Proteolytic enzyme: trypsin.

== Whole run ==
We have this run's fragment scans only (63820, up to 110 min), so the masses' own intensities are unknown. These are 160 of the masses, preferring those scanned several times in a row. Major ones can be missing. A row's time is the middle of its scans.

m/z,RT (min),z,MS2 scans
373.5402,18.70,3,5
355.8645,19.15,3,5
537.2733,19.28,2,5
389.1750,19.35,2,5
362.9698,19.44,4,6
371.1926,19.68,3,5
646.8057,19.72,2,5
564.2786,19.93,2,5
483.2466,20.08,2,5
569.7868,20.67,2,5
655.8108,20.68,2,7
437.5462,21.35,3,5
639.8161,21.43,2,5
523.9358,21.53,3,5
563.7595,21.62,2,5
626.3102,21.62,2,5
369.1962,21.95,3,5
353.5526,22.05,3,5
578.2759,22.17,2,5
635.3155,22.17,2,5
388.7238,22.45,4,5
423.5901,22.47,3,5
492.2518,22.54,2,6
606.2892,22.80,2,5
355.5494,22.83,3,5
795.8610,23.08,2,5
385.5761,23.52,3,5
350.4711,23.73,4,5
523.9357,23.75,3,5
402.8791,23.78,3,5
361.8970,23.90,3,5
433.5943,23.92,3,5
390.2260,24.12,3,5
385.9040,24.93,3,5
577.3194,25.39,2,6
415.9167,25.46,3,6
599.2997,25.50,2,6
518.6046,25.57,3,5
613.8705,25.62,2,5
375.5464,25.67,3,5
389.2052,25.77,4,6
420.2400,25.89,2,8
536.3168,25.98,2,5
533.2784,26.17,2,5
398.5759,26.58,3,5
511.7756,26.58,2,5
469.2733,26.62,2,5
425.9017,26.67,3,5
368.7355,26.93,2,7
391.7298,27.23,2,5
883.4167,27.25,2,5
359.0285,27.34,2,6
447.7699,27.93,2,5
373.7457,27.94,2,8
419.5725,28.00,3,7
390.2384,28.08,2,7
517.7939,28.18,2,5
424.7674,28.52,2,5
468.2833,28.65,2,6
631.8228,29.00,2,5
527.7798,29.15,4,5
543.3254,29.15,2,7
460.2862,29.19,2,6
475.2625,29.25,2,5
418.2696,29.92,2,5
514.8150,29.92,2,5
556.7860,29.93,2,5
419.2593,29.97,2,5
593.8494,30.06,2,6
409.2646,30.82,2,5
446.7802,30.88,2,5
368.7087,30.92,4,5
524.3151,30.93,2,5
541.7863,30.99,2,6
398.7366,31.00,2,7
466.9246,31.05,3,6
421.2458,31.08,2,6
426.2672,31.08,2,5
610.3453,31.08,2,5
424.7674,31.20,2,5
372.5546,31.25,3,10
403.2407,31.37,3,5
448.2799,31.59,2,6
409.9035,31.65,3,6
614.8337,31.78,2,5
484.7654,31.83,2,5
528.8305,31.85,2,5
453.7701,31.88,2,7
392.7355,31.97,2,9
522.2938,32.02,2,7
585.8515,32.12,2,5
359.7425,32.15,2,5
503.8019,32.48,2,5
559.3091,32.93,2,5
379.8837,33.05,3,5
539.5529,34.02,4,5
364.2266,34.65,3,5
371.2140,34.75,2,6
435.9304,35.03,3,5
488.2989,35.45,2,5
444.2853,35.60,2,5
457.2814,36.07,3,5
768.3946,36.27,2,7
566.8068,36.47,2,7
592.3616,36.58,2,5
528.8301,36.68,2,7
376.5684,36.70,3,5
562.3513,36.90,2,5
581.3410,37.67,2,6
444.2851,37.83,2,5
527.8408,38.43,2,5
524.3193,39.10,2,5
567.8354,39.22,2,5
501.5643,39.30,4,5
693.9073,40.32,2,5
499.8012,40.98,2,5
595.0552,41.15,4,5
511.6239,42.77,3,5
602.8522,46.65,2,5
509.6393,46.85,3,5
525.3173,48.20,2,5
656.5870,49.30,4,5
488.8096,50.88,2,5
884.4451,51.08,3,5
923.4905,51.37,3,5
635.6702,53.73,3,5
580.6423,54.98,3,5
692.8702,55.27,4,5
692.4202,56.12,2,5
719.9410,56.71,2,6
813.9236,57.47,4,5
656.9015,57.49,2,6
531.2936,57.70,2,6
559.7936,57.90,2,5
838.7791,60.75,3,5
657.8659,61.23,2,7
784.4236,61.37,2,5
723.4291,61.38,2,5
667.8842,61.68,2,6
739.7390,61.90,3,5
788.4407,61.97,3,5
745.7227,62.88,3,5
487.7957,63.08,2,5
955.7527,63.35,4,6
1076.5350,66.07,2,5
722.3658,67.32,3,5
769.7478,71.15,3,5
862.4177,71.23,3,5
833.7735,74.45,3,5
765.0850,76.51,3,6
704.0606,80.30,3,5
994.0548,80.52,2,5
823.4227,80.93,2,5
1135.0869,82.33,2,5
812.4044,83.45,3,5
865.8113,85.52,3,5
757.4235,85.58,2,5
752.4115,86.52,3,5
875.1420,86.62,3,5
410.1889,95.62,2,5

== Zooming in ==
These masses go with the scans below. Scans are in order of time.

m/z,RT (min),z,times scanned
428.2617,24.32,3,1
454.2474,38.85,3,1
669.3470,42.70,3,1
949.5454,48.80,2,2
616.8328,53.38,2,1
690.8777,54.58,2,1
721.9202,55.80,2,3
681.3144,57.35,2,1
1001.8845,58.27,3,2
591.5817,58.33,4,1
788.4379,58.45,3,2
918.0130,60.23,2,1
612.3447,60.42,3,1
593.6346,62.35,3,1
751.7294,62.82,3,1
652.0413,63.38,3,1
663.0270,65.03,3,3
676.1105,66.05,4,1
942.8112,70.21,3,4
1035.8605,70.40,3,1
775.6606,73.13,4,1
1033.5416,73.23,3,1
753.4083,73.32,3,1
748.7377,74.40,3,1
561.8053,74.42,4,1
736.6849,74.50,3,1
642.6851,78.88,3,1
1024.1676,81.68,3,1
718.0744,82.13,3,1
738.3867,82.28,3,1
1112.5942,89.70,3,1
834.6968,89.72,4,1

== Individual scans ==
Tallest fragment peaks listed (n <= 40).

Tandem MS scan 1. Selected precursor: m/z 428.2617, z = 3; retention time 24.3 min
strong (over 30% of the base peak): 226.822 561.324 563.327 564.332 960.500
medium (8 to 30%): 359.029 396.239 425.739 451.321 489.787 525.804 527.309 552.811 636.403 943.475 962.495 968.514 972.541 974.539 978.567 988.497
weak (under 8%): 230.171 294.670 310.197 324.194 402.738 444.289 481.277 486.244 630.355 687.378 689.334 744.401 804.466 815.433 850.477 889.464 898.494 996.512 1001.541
Matches:
1) (+304.21)-RGEGGAK(+304.21) 40%
Ions assigned:
b3^2+	324.194
y6-H2O^2+	402.738
y1	451.321
b3-NH3	630.355
y4	636.403
b4-NH3	687.378
b5-NH3	744.401
y6-H2O	804.466
b6-NH3	815.433

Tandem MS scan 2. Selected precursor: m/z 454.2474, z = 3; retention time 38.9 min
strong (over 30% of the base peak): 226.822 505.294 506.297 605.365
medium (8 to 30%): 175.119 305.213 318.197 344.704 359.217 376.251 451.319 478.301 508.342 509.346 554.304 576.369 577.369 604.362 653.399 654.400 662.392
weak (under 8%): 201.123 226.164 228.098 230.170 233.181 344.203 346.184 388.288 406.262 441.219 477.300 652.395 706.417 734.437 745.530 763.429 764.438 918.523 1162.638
Matches: unidentified

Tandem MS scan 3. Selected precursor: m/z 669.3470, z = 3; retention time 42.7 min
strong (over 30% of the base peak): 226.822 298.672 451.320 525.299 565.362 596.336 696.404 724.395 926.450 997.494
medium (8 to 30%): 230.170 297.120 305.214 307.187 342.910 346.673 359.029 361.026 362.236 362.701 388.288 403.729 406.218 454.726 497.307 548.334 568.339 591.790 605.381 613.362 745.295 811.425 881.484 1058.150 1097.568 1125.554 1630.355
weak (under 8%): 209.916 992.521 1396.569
Matches:
1) (+304.21)-GYAQSDAQGQMNK(+304.21) 99%
Ions assigned:
whole tag	305.214
b1	362.236
y1	451.320
a2	497.307
b2	525.299
y2-NH3	548.334
y2	565.362
a3	568.339
b3	596.336
y3	696.404
b4	724.395
b5	811.425
y5	881.484
b6	926.450
y6-NH3	992.521
b7	997.494
b8	1125.554

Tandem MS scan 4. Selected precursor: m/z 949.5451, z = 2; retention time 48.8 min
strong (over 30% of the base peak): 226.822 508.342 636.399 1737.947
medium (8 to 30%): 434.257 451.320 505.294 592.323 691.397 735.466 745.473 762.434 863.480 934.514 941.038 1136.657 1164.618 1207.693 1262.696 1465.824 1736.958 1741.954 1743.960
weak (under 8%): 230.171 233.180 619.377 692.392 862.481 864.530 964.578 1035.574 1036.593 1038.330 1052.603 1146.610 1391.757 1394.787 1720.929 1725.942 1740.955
Matches:
1) (+304.21)-EASVATATQVQGK(+304.21) 99%
Ions assigned:
b1	434.257
y1	451.320
b2	505.294
y2	508.342
b3	592.323
y3-NH3	619.377
y3	636.399
b4	691.397
y4	735.466
b5	762.434
b6	863.480
b7	934.514
parent-NH3^2+	941.038
y6	964.578
b8	1035.574
y8	1136.657
b9-NH3	1146.610
y9	1207.693
b10	1262.696

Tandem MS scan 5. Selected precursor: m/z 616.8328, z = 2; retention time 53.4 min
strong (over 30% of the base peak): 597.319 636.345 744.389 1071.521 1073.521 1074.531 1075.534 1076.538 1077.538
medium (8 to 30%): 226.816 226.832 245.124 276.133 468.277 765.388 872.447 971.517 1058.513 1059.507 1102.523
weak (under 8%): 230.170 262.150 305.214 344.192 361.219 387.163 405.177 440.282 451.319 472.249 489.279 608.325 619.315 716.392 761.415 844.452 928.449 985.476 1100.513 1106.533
Matches:
1) (+304.21)-YEFQVSR 99%
Ions assigned:
y2-NH3	245.124
y2	262.150
whole tag	305.214
y3-NH3	344.192
y3	361.219
internal-EFQ-H2O	387.163
internal-EFQ	405.177
a1	440.282
b1	468.277
y4-NH3	472.249
y4	489.279
b2	597.319
parent-NH3^2+	608.325
y5-NH3	619.315
y5	636.345
a3	716.392
b3	744.389
y6	765.388
a4	844.452
b4	872.447
b5	971.517

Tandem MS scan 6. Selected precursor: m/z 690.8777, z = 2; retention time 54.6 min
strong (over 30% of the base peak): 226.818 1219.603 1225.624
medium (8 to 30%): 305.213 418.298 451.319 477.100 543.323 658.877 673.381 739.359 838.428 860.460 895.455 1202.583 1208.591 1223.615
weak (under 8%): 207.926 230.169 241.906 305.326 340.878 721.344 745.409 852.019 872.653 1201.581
Matches:
1) (+304.21)-SESMVGPLTR 90%
Ions assigned:
whole tag	305.213
y5	543.323
b4-H2O	721.344
b4	739.359
b5	838.428
y8	860.460
b6	895.455

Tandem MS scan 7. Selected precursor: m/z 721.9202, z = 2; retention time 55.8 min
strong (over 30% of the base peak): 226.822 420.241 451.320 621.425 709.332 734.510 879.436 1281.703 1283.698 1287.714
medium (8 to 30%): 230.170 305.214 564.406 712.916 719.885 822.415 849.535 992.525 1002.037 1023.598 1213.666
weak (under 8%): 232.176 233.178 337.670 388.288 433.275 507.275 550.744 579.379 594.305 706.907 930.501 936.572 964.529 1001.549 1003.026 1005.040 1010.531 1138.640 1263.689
Matches:
1) (+304.21)-DSSDLGLK(+304.21) 99%
Ions assigned:
whole tag	305.214
b1	420.241
y1	451.320
b2	507.275
y2	564.406
b3	594.305
y3	621.425
b4	709.332
parent-H2O^2+	712.916
y4	734.510
b5	822.415
y5	849.535
b6	879.436
y6	936.572
a7	964.529
b7	992.525
y7	1023.598

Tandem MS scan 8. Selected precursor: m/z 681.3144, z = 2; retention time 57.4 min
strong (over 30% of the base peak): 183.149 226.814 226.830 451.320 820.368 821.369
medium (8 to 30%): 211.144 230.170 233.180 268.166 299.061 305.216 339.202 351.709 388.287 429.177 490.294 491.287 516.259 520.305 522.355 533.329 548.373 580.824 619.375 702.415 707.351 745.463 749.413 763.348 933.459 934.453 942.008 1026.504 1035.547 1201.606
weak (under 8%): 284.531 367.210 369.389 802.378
Matches: no reliable match

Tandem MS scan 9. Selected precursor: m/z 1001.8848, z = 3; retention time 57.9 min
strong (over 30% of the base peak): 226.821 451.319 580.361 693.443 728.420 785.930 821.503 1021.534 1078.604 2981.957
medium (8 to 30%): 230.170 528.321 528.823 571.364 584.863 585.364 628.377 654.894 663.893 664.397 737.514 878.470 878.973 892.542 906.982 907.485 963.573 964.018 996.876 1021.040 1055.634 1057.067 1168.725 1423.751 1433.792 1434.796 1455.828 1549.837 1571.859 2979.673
Matches:
1) (+304.21)-K(+304.21)GSSSISAEN(+0.98)GQGIDAAQLEK(+304.21) 99%
Ions assigned:
y1	451.319
b5^2+	528.321
b5^2+ iso1	528.823
y2	580.361
b6^2+	584.863
b6^2+ iso1	585.364
b7^2+	628.377
b8-H2O^2+	654.894
b8^2+	663.893
b8^2+ iso1	664.397
y3	693.443
b9^2+	728.420
b1	737.514
b10^2+	785.930
y4	821.503
b12^2+	878.470
y5	892.542
b13^2+	906.982
b13^2+ iso1	907.485
y6	963.573
b15^2+	1021.040
b5	1055.634
y7	1078.604
b6	1168.725
y11	1433.792
b9	1455.828

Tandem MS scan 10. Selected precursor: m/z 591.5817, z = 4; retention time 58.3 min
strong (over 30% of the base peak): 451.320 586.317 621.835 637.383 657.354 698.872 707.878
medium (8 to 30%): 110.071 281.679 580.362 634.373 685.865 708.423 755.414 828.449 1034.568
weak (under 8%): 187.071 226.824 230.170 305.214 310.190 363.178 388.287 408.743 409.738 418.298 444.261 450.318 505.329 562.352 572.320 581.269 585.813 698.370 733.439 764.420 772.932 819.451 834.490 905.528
Matches:
1) (+304.21)-ISEVTAEHAATLQAGEK(+304.21) 99%
Ions assigned:
imm(H)	110.071
internal-GE	187.071
y2-H2O^2+	281.679
whole tag	305.214
y3-H2O^2+	310.190
y5-H2O^2+	409.738
b1	418.298
y1	451.320
b2	505.329
y2-H2O	562.352
y2	580.362
b8^2+	586.317
b9^2+	621.835
b3	634.373
y3	637.383
b10^2+	657.354
b11-H2O^2+	698.872
b11^2+	707.878
y4	708.423
b4	733.439
b12-H2O^2+	755.414
b12^2+	764.420
y5-NH3	819.451
b13^2+	828.449
b5	834.490
b6	905.528
b7	1034.568

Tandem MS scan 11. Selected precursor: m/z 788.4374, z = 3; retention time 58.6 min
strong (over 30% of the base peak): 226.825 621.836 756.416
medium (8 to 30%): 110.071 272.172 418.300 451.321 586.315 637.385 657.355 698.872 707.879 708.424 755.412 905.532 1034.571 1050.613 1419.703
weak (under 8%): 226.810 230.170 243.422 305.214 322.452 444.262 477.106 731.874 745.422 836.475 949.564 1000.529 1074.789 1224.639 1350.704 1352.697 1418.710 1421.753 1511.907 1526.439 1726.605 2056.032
Same neutral mass as scan 10, in a different charge state and at about the same time. Shared peaks include scan 10's b7, b8^2+, b9^2+, b10^2+, b11^2+, y1, y3 and y4.
Matches:
1) (+304.21)-ISEVTAEHAATLQAGEK(+304.21) 99%
Ions assigned:
imm(H)	110.071
whole tag	305.214
b1	418.300
y1	451.321
b8^2+	586.315
b9^2+	621.836
y3	637.385
b10^2+	657.355
b11-H2O^2+	698.872
b11^2+	707.879
y4	708.424
b12-H2O^2+	755.412
y12-H2O^2+	756.416
y5	836.475
b6	905.532
y6	949.564
b7	1034.571
y7	1050.613

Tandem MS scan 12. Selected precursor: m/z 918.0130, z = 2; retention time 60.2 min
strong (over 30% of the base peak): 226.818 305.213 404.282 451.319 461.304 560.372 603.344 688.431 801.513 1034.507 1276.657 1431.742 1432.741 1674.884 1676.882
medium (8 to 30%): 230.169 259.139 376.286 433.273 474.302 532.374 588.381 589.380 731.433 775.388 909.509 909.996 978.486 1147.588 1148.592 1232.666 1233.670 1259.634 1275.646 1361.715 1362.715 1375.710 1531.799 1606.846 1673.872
Matches:
1) (+304.21)-VGVQIGTTGDEVVTR 99%
Ions assigned:
y2-NH3	259.139
whole tag	305.213
a1	376.286
b1	404.282
b2	461.304
y4	474.302
a3	532.374
b3	560.372
y5	603.344
b4	688.431
y7	775.388
b5	801.513
y10	1034.507
y11	1147.588
b10	1232.666
b10 iso1	1233.670
y12	1275.646
b11	1361.715
b11 iso1	1362.715
y14	1431.742

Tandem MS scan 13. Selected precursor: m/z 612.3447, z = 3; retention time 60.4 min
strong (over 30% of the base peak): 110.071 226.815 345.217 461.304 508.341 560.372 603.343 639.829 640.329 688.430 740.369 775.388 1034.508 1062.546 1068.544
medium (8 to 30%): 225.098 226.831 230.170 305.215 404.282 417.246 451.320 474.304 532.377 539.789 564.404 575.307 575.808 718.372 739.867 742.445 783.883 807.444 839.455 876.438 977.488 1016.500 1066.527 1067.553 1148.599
The same neutral mass as scan 12, in a different charge state and at about the same time. The peaks in common include that scan's b1, b2, b3, b4, y4, y5, y7 and y10.
Matches:
1) (+304.21)-VGVQIGTTGDEVVTR 99%
Ions assigned:
whole tag	305.215
b1	404.282
b2	461.304
y4	474.304
a3	532.377
b3	560.372
y5	603.343
b4	688.430
y6	718.372
y7	775.388
y8	876.438
y9	977.488
y10-H2O	1016.500
y10	1034.508

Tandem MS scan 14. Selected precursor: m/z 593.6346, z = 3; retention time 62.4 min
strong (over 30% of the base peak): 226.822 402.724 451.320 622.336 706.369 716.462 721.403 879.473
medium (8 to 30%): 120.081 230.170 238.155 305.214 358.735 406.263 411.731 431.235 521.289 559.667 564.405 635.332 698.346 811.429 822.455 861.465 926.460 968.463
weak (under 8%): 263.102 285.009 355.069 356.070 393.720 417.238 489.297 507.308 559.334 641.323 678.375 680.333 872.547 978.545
Matches:
1) (+304.21)-TDNAFDLGTTTYR 99%
Ions assigned:
imm(F)	120.081
whole tag	305.214
b1	406.263
b2	521.289
b3	635.332
y5	641.323
a4	678.375
y6-H2O	680.333
y6	698.346
b4	706.369
y7	811.429
y8	926.460
b6	968.463

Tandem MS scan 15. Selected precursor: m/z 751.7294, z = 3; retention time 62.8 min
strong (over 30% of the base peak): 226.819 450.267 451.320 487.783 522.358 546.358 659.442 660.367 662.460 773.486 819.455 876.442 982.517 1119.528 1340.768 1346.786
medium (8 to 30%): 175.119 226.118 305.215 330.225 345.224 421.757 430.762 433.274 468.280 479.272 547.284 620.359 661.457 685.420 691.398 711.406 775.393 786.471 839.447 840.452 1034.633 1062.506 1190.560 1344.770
Matches:
1) (+304.21)-DVTAQYPQMETYAK(+304.21) 99%
Ions assigned:
whole tag	305.215
y1	451.320
y2	522.358
b3	620.359
y3	685.420
b4	691.398
y4	786.471
b5	819.455
b6	982.517

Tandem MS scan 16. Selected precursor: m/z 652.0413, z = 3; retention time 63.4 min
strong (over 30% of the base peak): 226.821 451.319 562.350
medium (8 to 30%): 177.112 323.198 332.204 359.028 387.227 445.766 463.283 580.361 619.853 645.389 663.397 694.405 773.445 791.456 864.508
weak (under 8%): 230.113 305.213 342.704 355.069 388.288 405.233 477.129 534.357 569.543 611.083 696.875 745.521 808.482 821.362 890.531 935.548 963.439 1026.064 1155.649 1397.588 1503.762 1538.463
Matches:
1) (+304.21)-SAVTQVEAGLNEK(+304.21) 99%
Ions assigned:
whole tag	305.213
y1	451.319
b2	463.283
a3	534.357
b3	562.350
y2	580.361
b4-H2O	645.389
b4	663.397
y3	694.405
b5-H2O	773.445
b5	791.456
y5	864.508
b6	890.531
y6	935.548

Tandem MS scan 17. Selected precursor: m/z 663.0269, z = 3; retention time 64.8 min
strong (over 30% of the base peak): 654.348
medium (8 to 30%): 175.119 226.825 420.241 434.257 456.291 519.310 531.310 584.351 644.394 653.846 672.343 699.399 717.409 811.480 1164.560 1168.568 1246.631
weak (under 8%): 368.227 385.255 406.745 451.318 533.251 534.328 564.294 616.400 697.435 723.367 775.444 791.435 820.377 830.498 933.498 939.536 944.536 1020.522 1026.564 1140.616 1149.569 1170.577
Matches:
1) (+304.21)-EPLPPESPLWQHPR 99%
Ions assigned:
y1	175.119
b1	434.257
b2	531.310
a3	616.400
b3	644.394
y11^2+	672.343
y5	723.367
y7	933.498
y8	1020.522
y9	1149.569
y10	1246.631

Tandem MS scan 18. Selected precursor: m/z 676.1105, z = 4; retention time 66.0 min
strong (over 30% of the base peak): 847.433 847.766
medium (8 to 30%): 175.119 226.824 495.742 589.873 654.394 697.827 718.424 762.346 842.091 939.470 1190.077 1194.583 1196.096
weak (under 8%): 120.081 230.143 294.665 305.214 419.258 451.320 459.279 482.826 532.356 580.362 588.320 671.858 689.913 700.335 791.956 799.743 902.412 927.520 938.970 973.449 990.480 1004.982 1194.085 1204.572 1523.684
Matches:
1) (+304.21)-NIK(+304.21)VDEAGFEAAMEEQRR 99%
Ions assigned:
imm(F)	120.081
y1	175.119
y3^2+	230.143
y4^2+	294.665
whole tag	305.214
b1	419.258
y3	459.279
b3^2+	482.826
y8^2+	495.742
b4^2+	532.356
y4	588.320
b5^2+	589.873
b6^2+	654.394
parent-NH3^4+	671.858
b7^2+	689.913
y12^2+	697.827
y5-NH3	700.335
b8^2+	718.424
y13^2+	762.346
b9^2+	791.956
y7-NH3	902.412
b12^2+	927.520
y8-NH3	973.449
y8	990.480
y13	1523.684

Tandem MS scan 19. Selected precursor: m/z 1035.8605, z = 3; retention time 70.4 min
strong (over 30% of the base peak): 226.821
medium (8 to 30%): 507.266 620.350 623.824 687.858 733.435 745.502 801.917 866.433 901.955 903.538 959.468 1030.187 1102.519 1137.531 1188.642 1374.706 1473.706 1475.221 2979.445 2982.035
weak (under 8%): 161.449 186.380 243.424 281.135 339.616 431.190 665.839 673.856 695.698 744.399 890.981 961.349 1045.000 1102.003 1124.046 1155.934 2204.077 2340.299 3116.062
Matches:
1) (+304.21)-RPGAGPQYDQIDEADNGNAVIIAGFGR 99%
Ions assigned:
y5	507.266
y6	620.350
b9^2+	623.824
b10^2+	687.858
y7	733.435
b11^2+	744.399
b12^2+	801.917
b13^2+	866.433
b14^2+	901.955
y9	903.538
b15^2+	959.468
parent-NH3^3+	1030.187
b17^2+	1045.000
b18^2+	1102.003
b19^2+	1137.531
y12	1188.642
b10	1374.706

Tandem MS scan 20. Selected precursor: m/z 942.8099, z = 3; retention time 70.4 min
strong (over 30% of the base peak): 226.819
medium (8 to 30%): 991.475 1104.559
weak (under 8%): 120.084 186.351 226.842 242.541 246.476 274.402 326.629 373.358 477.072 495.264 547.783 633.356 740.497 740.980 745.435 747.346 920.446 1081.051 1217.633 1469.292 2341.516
Matches: unknown

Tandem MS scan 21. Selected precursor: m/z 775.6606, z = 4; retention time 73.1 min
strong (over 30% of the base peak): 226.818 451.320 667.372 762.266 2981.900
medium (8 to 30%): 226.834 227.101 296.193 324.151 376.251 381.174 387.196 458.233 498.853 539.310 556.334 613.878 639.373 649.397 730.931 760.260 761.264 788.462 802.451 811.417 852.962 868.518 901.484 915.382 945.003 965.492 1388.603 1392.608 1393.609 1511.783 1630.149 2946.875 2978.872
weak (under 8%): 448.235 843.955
Matches:
1) (+304.21)-SFQPPEGYSPEDYADDLK(+304.21)K(+304.21) isolated at M+1 99%
Ions assigned:
internal-PE	227.101
internal-PPE	324.151
internal-PPEG	381.174
y1	451.320
y3^2+	498.853
b2	539.310
y5^2+	613.878
a3	639.373
y6^2+	649.397
b3	667.372
y7^2+	730.931
y16^3+	811.417
y9-H2O^2+	843.955
y9^2+	852.962
y10^2+	901.484
y11^2+	945.003

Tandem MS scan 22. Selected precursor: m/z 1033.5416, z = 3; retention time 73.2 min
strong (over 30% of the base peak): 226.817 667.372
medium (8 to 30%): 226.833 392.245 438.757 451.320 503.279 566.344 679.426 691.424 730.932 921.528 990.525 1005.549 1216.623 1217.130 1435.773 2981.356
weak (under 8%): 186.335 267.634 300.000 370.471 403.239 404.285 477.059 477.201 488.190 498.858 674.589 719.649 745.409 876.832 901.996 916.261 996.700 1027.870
Matches:
1) (+304.21)-SFQPPEGYSPEDYADDLK(+304.21)K(+304.21) 90%
Ions assigned:
b1	392.245
y1	451.320
y3^2+	498.858
b3	667.372
y7^2+	730.932
b6	990.525
y3	996.700
parent-NH3^3+	1027.870
y16^2+	1216.623

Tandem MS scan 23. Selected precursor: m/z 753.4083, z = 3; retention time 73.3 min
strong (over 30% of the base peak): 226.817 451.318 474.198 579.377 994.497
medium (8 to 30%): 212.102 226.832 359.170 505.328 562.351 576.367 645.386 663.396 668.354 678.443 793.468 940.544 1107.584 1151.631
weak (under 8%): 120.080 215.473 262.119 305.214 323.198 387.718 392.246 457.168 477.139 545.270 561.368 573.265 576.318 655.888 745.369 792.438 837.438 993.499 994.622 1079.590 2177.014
Matches:
1) (+304.21)-SLASESDIPNFDVQK(+304.21) 99%
Ions assigned:
imm(F)	120.080
internal-PN	212.102
internal-NF	262.119
whole tag	305.214
internal-PNF	359.170
b1	392.246
y1	451.318
internal-PNFD	474.198
b2	505.328
y2-H2O	561.368
y2-NH3	562.351
internal-PNFDV	573.265
y7^2+	576.318
b3	576.367
y2	579.377
b4-H2O	645.386
b4	663.396
y3	678.443
b5	792.438
y4	793.468
y5	940.544
b7	994.497
a8	1079.590
b8	1107.584
y7	1151.631

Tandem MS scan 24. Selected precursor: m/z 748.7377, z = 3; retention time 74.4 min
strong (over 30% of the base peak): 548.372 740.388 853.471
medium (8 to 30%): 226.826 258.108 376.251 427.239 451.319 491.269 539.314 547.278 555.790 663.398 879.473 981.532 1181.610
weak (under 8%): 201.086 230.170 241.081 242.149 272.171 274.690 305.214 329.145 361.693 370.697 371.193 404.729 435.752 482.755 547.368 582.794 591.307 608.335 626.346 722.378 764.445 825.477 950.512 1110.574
Matches:
1) (+304.21)-AYSNLQEALADTDPK(+304.21) 99%
Ions assigned:
internal-EA	201.086
internal-LQ	242.149
internal-QE	258.108
y2^2+	274.690
whole tag	305.214
internal-QEA	329.145
internal-LQE	371.193
b1	376.251
y1	451.319
b2	539.314
y2	548.372
b3-H2O	608.335
b3	626.346
y3	663.398
b4-H2O	722.378
b4	740.388
y4	764.445
a5	825.477
b5	853.471
y5	879.473
y6	950.512
b6	981.532
b7	1110.574
b8	1181.610

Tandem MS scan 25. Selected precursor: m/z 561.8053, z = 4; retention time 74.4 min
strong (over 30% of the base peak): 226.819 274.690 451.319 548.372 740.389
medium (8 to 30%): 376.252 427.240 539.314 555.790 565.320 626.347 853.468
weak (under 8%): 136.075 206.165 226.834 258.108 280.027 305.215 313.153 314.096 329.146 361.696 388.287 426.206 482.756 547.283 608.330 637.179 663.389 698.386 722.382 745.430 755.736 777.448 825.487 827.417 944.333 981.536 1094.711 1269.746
Same neutral mass as scan 24, in a different charge state and at about the same time. Recurring here: that scan's b2, b3, b4, b5, b6, y1, y2 and y2^2+.
Matches:
1) (+304.21)-AYSNLQEALADTDPK(+304.21) 99%
Ions assigned:
imm(Y)	136.075
internal-QE	258.108
y2^2+	274.690
whole tag	305.215
internal-QEA	329.146
b1	376.252
y1	451.319
b2	539.314
y2	548.372
b3-H2O	608.330
b3	626.347
b4-H2O	722.382
b4	740.389
b5	853.468
b6	981.536

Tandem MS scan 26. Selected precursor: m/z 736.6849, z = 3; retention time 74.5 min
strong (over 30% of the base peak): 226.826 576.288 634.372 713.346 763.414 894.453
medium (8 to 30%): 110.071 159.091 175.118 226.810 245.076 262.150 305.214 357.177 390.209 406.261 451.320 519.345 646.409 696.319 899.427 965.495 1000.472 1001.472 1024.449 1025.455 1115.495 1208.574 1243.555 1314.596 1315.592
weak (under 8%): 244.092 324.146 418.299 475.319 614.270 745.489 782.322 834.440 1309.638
Matches:
1) (+304.21)-TLDEMAQDTWHWQSR 99%
Ions assigned:
imm(H)	110.071
imm(W)	159.091
y1	175.118
internal-QD	244.092
internal-DE	245.076
y2	262.150
whole tag	305.214
internal-WH	324.146
y5^2+	357.177
y3	390.209
b1	406.261
b2	519.345
y4	576.288
b3	634.372
y5-NH3	696.319
y5	713.346
b4	763.414
b5	894.453
y6	899.427
b6	965.495
y7	1000.472
y7 iso1	1001.472
y8	1115.495
b8	1208.574
y9	1243.555
y10	1314.596
y10 iso1	1315.592

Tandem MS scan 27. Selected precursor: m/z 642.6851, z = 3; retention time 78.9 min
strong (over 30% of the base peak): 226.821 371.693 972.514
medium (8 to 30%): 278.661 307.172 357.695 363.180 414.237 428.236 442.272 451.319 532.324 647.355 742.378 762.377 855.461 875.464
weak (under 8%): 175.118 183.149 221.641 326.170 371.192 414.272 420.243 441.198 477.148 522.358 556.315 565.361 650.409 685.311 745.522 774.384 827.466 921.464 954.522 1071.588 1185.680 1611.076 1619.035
Matches:
1) (+304.21)-HNGEIVPLDDIMLR 99%
Ions assigned:
y1	175.118
b1^2+	221.641
b2^2+	278.661
b3^2+	307.172
internal-PLD	326.170
b4-NH3^2+	363.180
b4^2+	371.693
b5^2+	428.236
internal-PLDD	441.198
b1	442.272
y4	532.324
b2	556.315
y5	647.355
b4	742.378
y6	762.377
a5	827.466
b5	855.461
y7	875.464
b6	954.522
y8	972.514
y9	1071.588

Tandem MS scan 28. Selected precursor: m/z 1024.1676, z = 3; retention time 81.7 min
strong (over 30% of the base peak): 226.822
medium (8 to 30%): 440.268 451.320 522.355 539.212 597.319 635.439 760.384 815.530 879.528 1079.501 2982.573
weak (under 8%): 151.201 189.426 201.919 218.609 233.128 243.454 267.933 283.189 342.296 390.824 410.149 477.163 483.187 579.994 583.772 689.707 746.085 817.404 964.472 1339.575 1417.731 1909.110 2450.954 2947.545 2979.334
Matches:
1) (+304.21)-YEYGFDSGDTITPYYDPM(+15.99)IAK(+304.21) 99%
Ions assigned:
y5^2+	440.268
y1	451.320
internal-YGFD	483.187
y2	522.355
internal-PYYD	539.212
b2	597.319
y3	635.439
b3	760.384
y5-CH4SO	815.530
b4	817.404
y5	879.528
b5	964.472
b6	1079.501
y9	1417.731

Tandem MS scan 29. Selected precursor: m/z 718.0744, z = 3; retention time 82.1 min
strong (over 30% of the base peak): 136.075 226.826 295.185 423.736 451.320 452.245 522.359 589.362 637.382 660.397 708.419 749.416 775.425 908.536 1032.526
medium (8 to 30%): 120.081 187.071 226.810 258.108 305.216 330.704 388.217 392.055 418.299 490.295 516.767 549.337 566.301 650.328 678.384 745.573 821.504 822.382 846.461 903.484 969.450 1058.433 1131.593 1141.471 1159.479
Matches:
1) (+304.21)-NAVADAGEVISLADAK(+304.21) 99%
Ions assigned:
internal-AD	187.071
internal-ADA	258.108
whole tag	305.216
y1	451.320
b2	490.295
y2	522.359
b3	589.362
y3	637.382
b4	660.397
y4	708.419
b5	775.425
y5	821.504
b6	846.461
b7	903.484
y6	908.536
b8	1032.526
b9	1131.593

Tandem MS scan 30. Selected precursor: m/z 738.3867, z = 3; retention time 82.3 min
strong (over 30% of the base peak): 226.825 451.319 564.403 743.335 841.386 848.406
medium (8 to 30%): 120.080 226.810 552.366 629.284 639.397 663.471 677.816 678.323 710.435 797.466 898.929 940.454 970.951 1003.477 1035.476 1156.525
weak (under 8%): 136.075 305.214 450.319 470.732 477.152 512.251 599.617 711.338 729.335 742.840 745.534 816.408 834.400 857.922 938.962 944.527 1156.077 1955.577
Matches:
1) (+304.21)-EEDYVTDIFSASTK(+304.21) 50%
2) (+304.21)-EEDYVTDLFSASTK(+304.21) 50%
Mass alone cannot separate the I and L versions.
Ions assigned (best match):
imm(F)	120.080
imm(Y)	136.075
whole tag	305.214
y1	451.319
y2	552.366
y3	639.397
b3	678.323
y4	710.435
y5	797.466
b4	841.386
b5	940.454
y6	944.527
b7	1156.525

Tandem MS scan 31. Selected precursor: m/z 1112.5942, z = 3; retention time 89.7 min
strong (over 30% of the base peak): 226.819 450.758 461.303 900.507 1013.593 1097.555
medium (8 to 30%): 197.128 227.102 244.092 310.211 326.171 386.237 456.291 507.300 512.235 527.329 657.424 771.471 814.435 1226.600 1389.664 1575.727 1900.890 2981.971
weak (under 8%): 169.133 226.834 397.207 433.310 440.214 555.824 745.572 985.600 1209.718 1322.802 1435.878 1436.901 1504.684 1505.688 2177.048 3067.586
Matches:
1) (+304.21)-GVPVNELPVILPEVADYEPADTGEAPLAR 99%
Ions assigned:
internal-VP-CO	169.133
internal-VP	197.128
internal-PE	227.102
internal-NE	244.092
internal-LPV	310.211
internal-PEV	326.171
internal-PEVA	397.207
a2	433.310
internal-PVNE	440.214
y4	456.291
b2	461.303
internal-PEVAD	512.235
y5	527.329
b4	657.424
b5	771.471
y8	814.435
b6	900.507
a7	985.600
b7	1013.593
y11	1097.555
b9	1209.718
y12	1226.600
b10	1322.802
y13	1389.664
b11	1435.878
y14	1504.684
y14 iso1	1505.688
y15	1575.727
y18	1900.890

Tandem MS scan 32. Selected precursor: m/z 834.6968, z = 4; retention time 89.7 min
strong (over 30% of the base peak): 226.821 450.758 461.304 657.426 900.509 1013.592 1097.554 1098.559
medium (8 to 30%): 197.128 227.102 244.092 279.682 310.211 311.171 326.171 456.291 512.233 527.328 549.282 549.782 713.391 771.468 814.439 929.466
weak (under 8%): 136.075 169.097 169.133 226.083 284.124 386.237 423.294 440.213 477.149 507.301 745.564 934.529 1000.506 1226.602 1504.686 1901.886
The same neutral mass as scan 31, at another charge and at about the same time. Recurring here: that scan's b6, b7, y4, y5, y8, y11, y12 and y14.
Matches:
1) (+304.21)-GVPVNELPVILPEVADYEPADTGEAPLAR 99%
Ions assigned:
imm(Y)	136.075
internal-PA	169.097
internal-VP-CO	169.133
internal-VP	197.128
internal-NE-H2O	226.083
internal-PE	227.102
internal-NE	244.092
internal-PAD	284.124
internal-LPV	310.211
internal-PVN	311.171
internal-PEV	326.171
internal-LPVI	423.294
internal-PVNE	440.213
y4	456.291
b2	461.304
internal-PEVAD	512.233
y5	527.328
y11^2+	549.282
y11^2+ iso1	549.782
b4	657.426
y7	713.391
b5	771.468
y8	814.439
b6	900.509
y9	929.466
y10	1000.506
b7	1013.592
y11	1097.554
y11 iso1	1098.559
y12	1226.602
y14	1504.686

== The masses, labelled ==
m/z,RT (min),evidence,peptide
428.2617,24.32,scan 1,(+304.21)-RGEGGAK(+304.21) (only a guess)
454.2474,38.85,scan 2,not assigned
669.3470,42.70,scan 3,(+304.21)-GYAQSDAQGQMNK(+304.21)
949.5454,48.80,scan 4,(+304.21)-EASVATATQVQGK(+304.21)
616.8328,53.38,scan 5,(+304.21)-YEFQVSR
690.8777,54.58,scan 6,(+304.21)-SESMVGPLTR
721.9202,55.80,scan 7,(+304.21)-DSSDLGLK(+304.21)
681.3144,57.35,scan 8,not assigned
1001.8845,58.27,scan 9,(+304.21)-K(+304.21)GSSSISAEN(+0.98)GQGIDAAQLEK(+304.21)
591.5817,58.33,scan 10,(+304.21)-ISEVTAEHAATLQAGEK(+304.21)
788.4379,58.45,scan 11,(+304.21)-ISEVTAEHAATLQAGEK(+304.21)
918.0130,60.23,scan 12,(+304.21)-VGVQIGTTGDEVVTR
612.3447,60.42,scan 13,(+304.21)-VGVQIGTTGDEVVTR
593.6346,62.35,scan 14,(+304.21)-TDNAFDLGTTTYR
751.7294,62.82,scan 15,(+304.21)-DVTAQYPQMETYAK(+304.21)
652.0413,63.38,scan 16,(+304.21)-SAVTQVEAGLNEK(+304.21)
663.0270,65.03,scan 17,(+304.21)-EPLPPESPLWQHPR
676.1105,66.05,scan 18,(+304.21)-NIK(+304.21)VDEAGFEAAMEEQRR
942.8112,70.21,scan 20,not assigned
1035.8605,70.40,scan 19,(+304.21)-RPGAGPQYDQIDEADNGNAVIIAGFGR
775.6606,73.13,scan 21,(+304.21)-SFQPPEGYSPEDYADDLK(+304.21)K(+304.21) isolated at M+1
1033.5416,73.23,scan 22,(+304.21)-SFQPPEGYSPEDYADDLK(+304.21)K(+304.21)
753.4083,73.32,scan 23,(+304.21)-SLASESDIPNFDVQK(+304.21)
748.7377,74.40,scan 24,(+304.21)-AYSNLQEALADTDPK(+304.21)
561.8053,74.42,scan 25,(+304.21)-AYSNLQEALADTDPK(+304.21)
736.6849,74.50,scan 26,(+304.21)-TLDEMAQDTWHWQSR
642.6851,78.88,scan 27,(+304.21)-HNGEIVPLDDIMLR
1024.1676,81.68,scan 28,(+304.21)-YEYGFDSGDTITPYYDPM(+15.99)IAK(+304.21)
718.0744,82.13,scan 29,(+304.21)-NAVADAGEVISLADAK(+304.21)
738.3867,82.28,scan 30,(+304.21)-EEDYVTDIFSASTK(+304.21) (I or L uncertain)
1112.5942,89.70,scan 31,(+304.21)-GVPVNELPVILPEVADYEPADTGEAPLAR
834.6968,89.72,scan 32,(+304.21)-GVPVNELPVILPEVADYEPADTGEAPLAR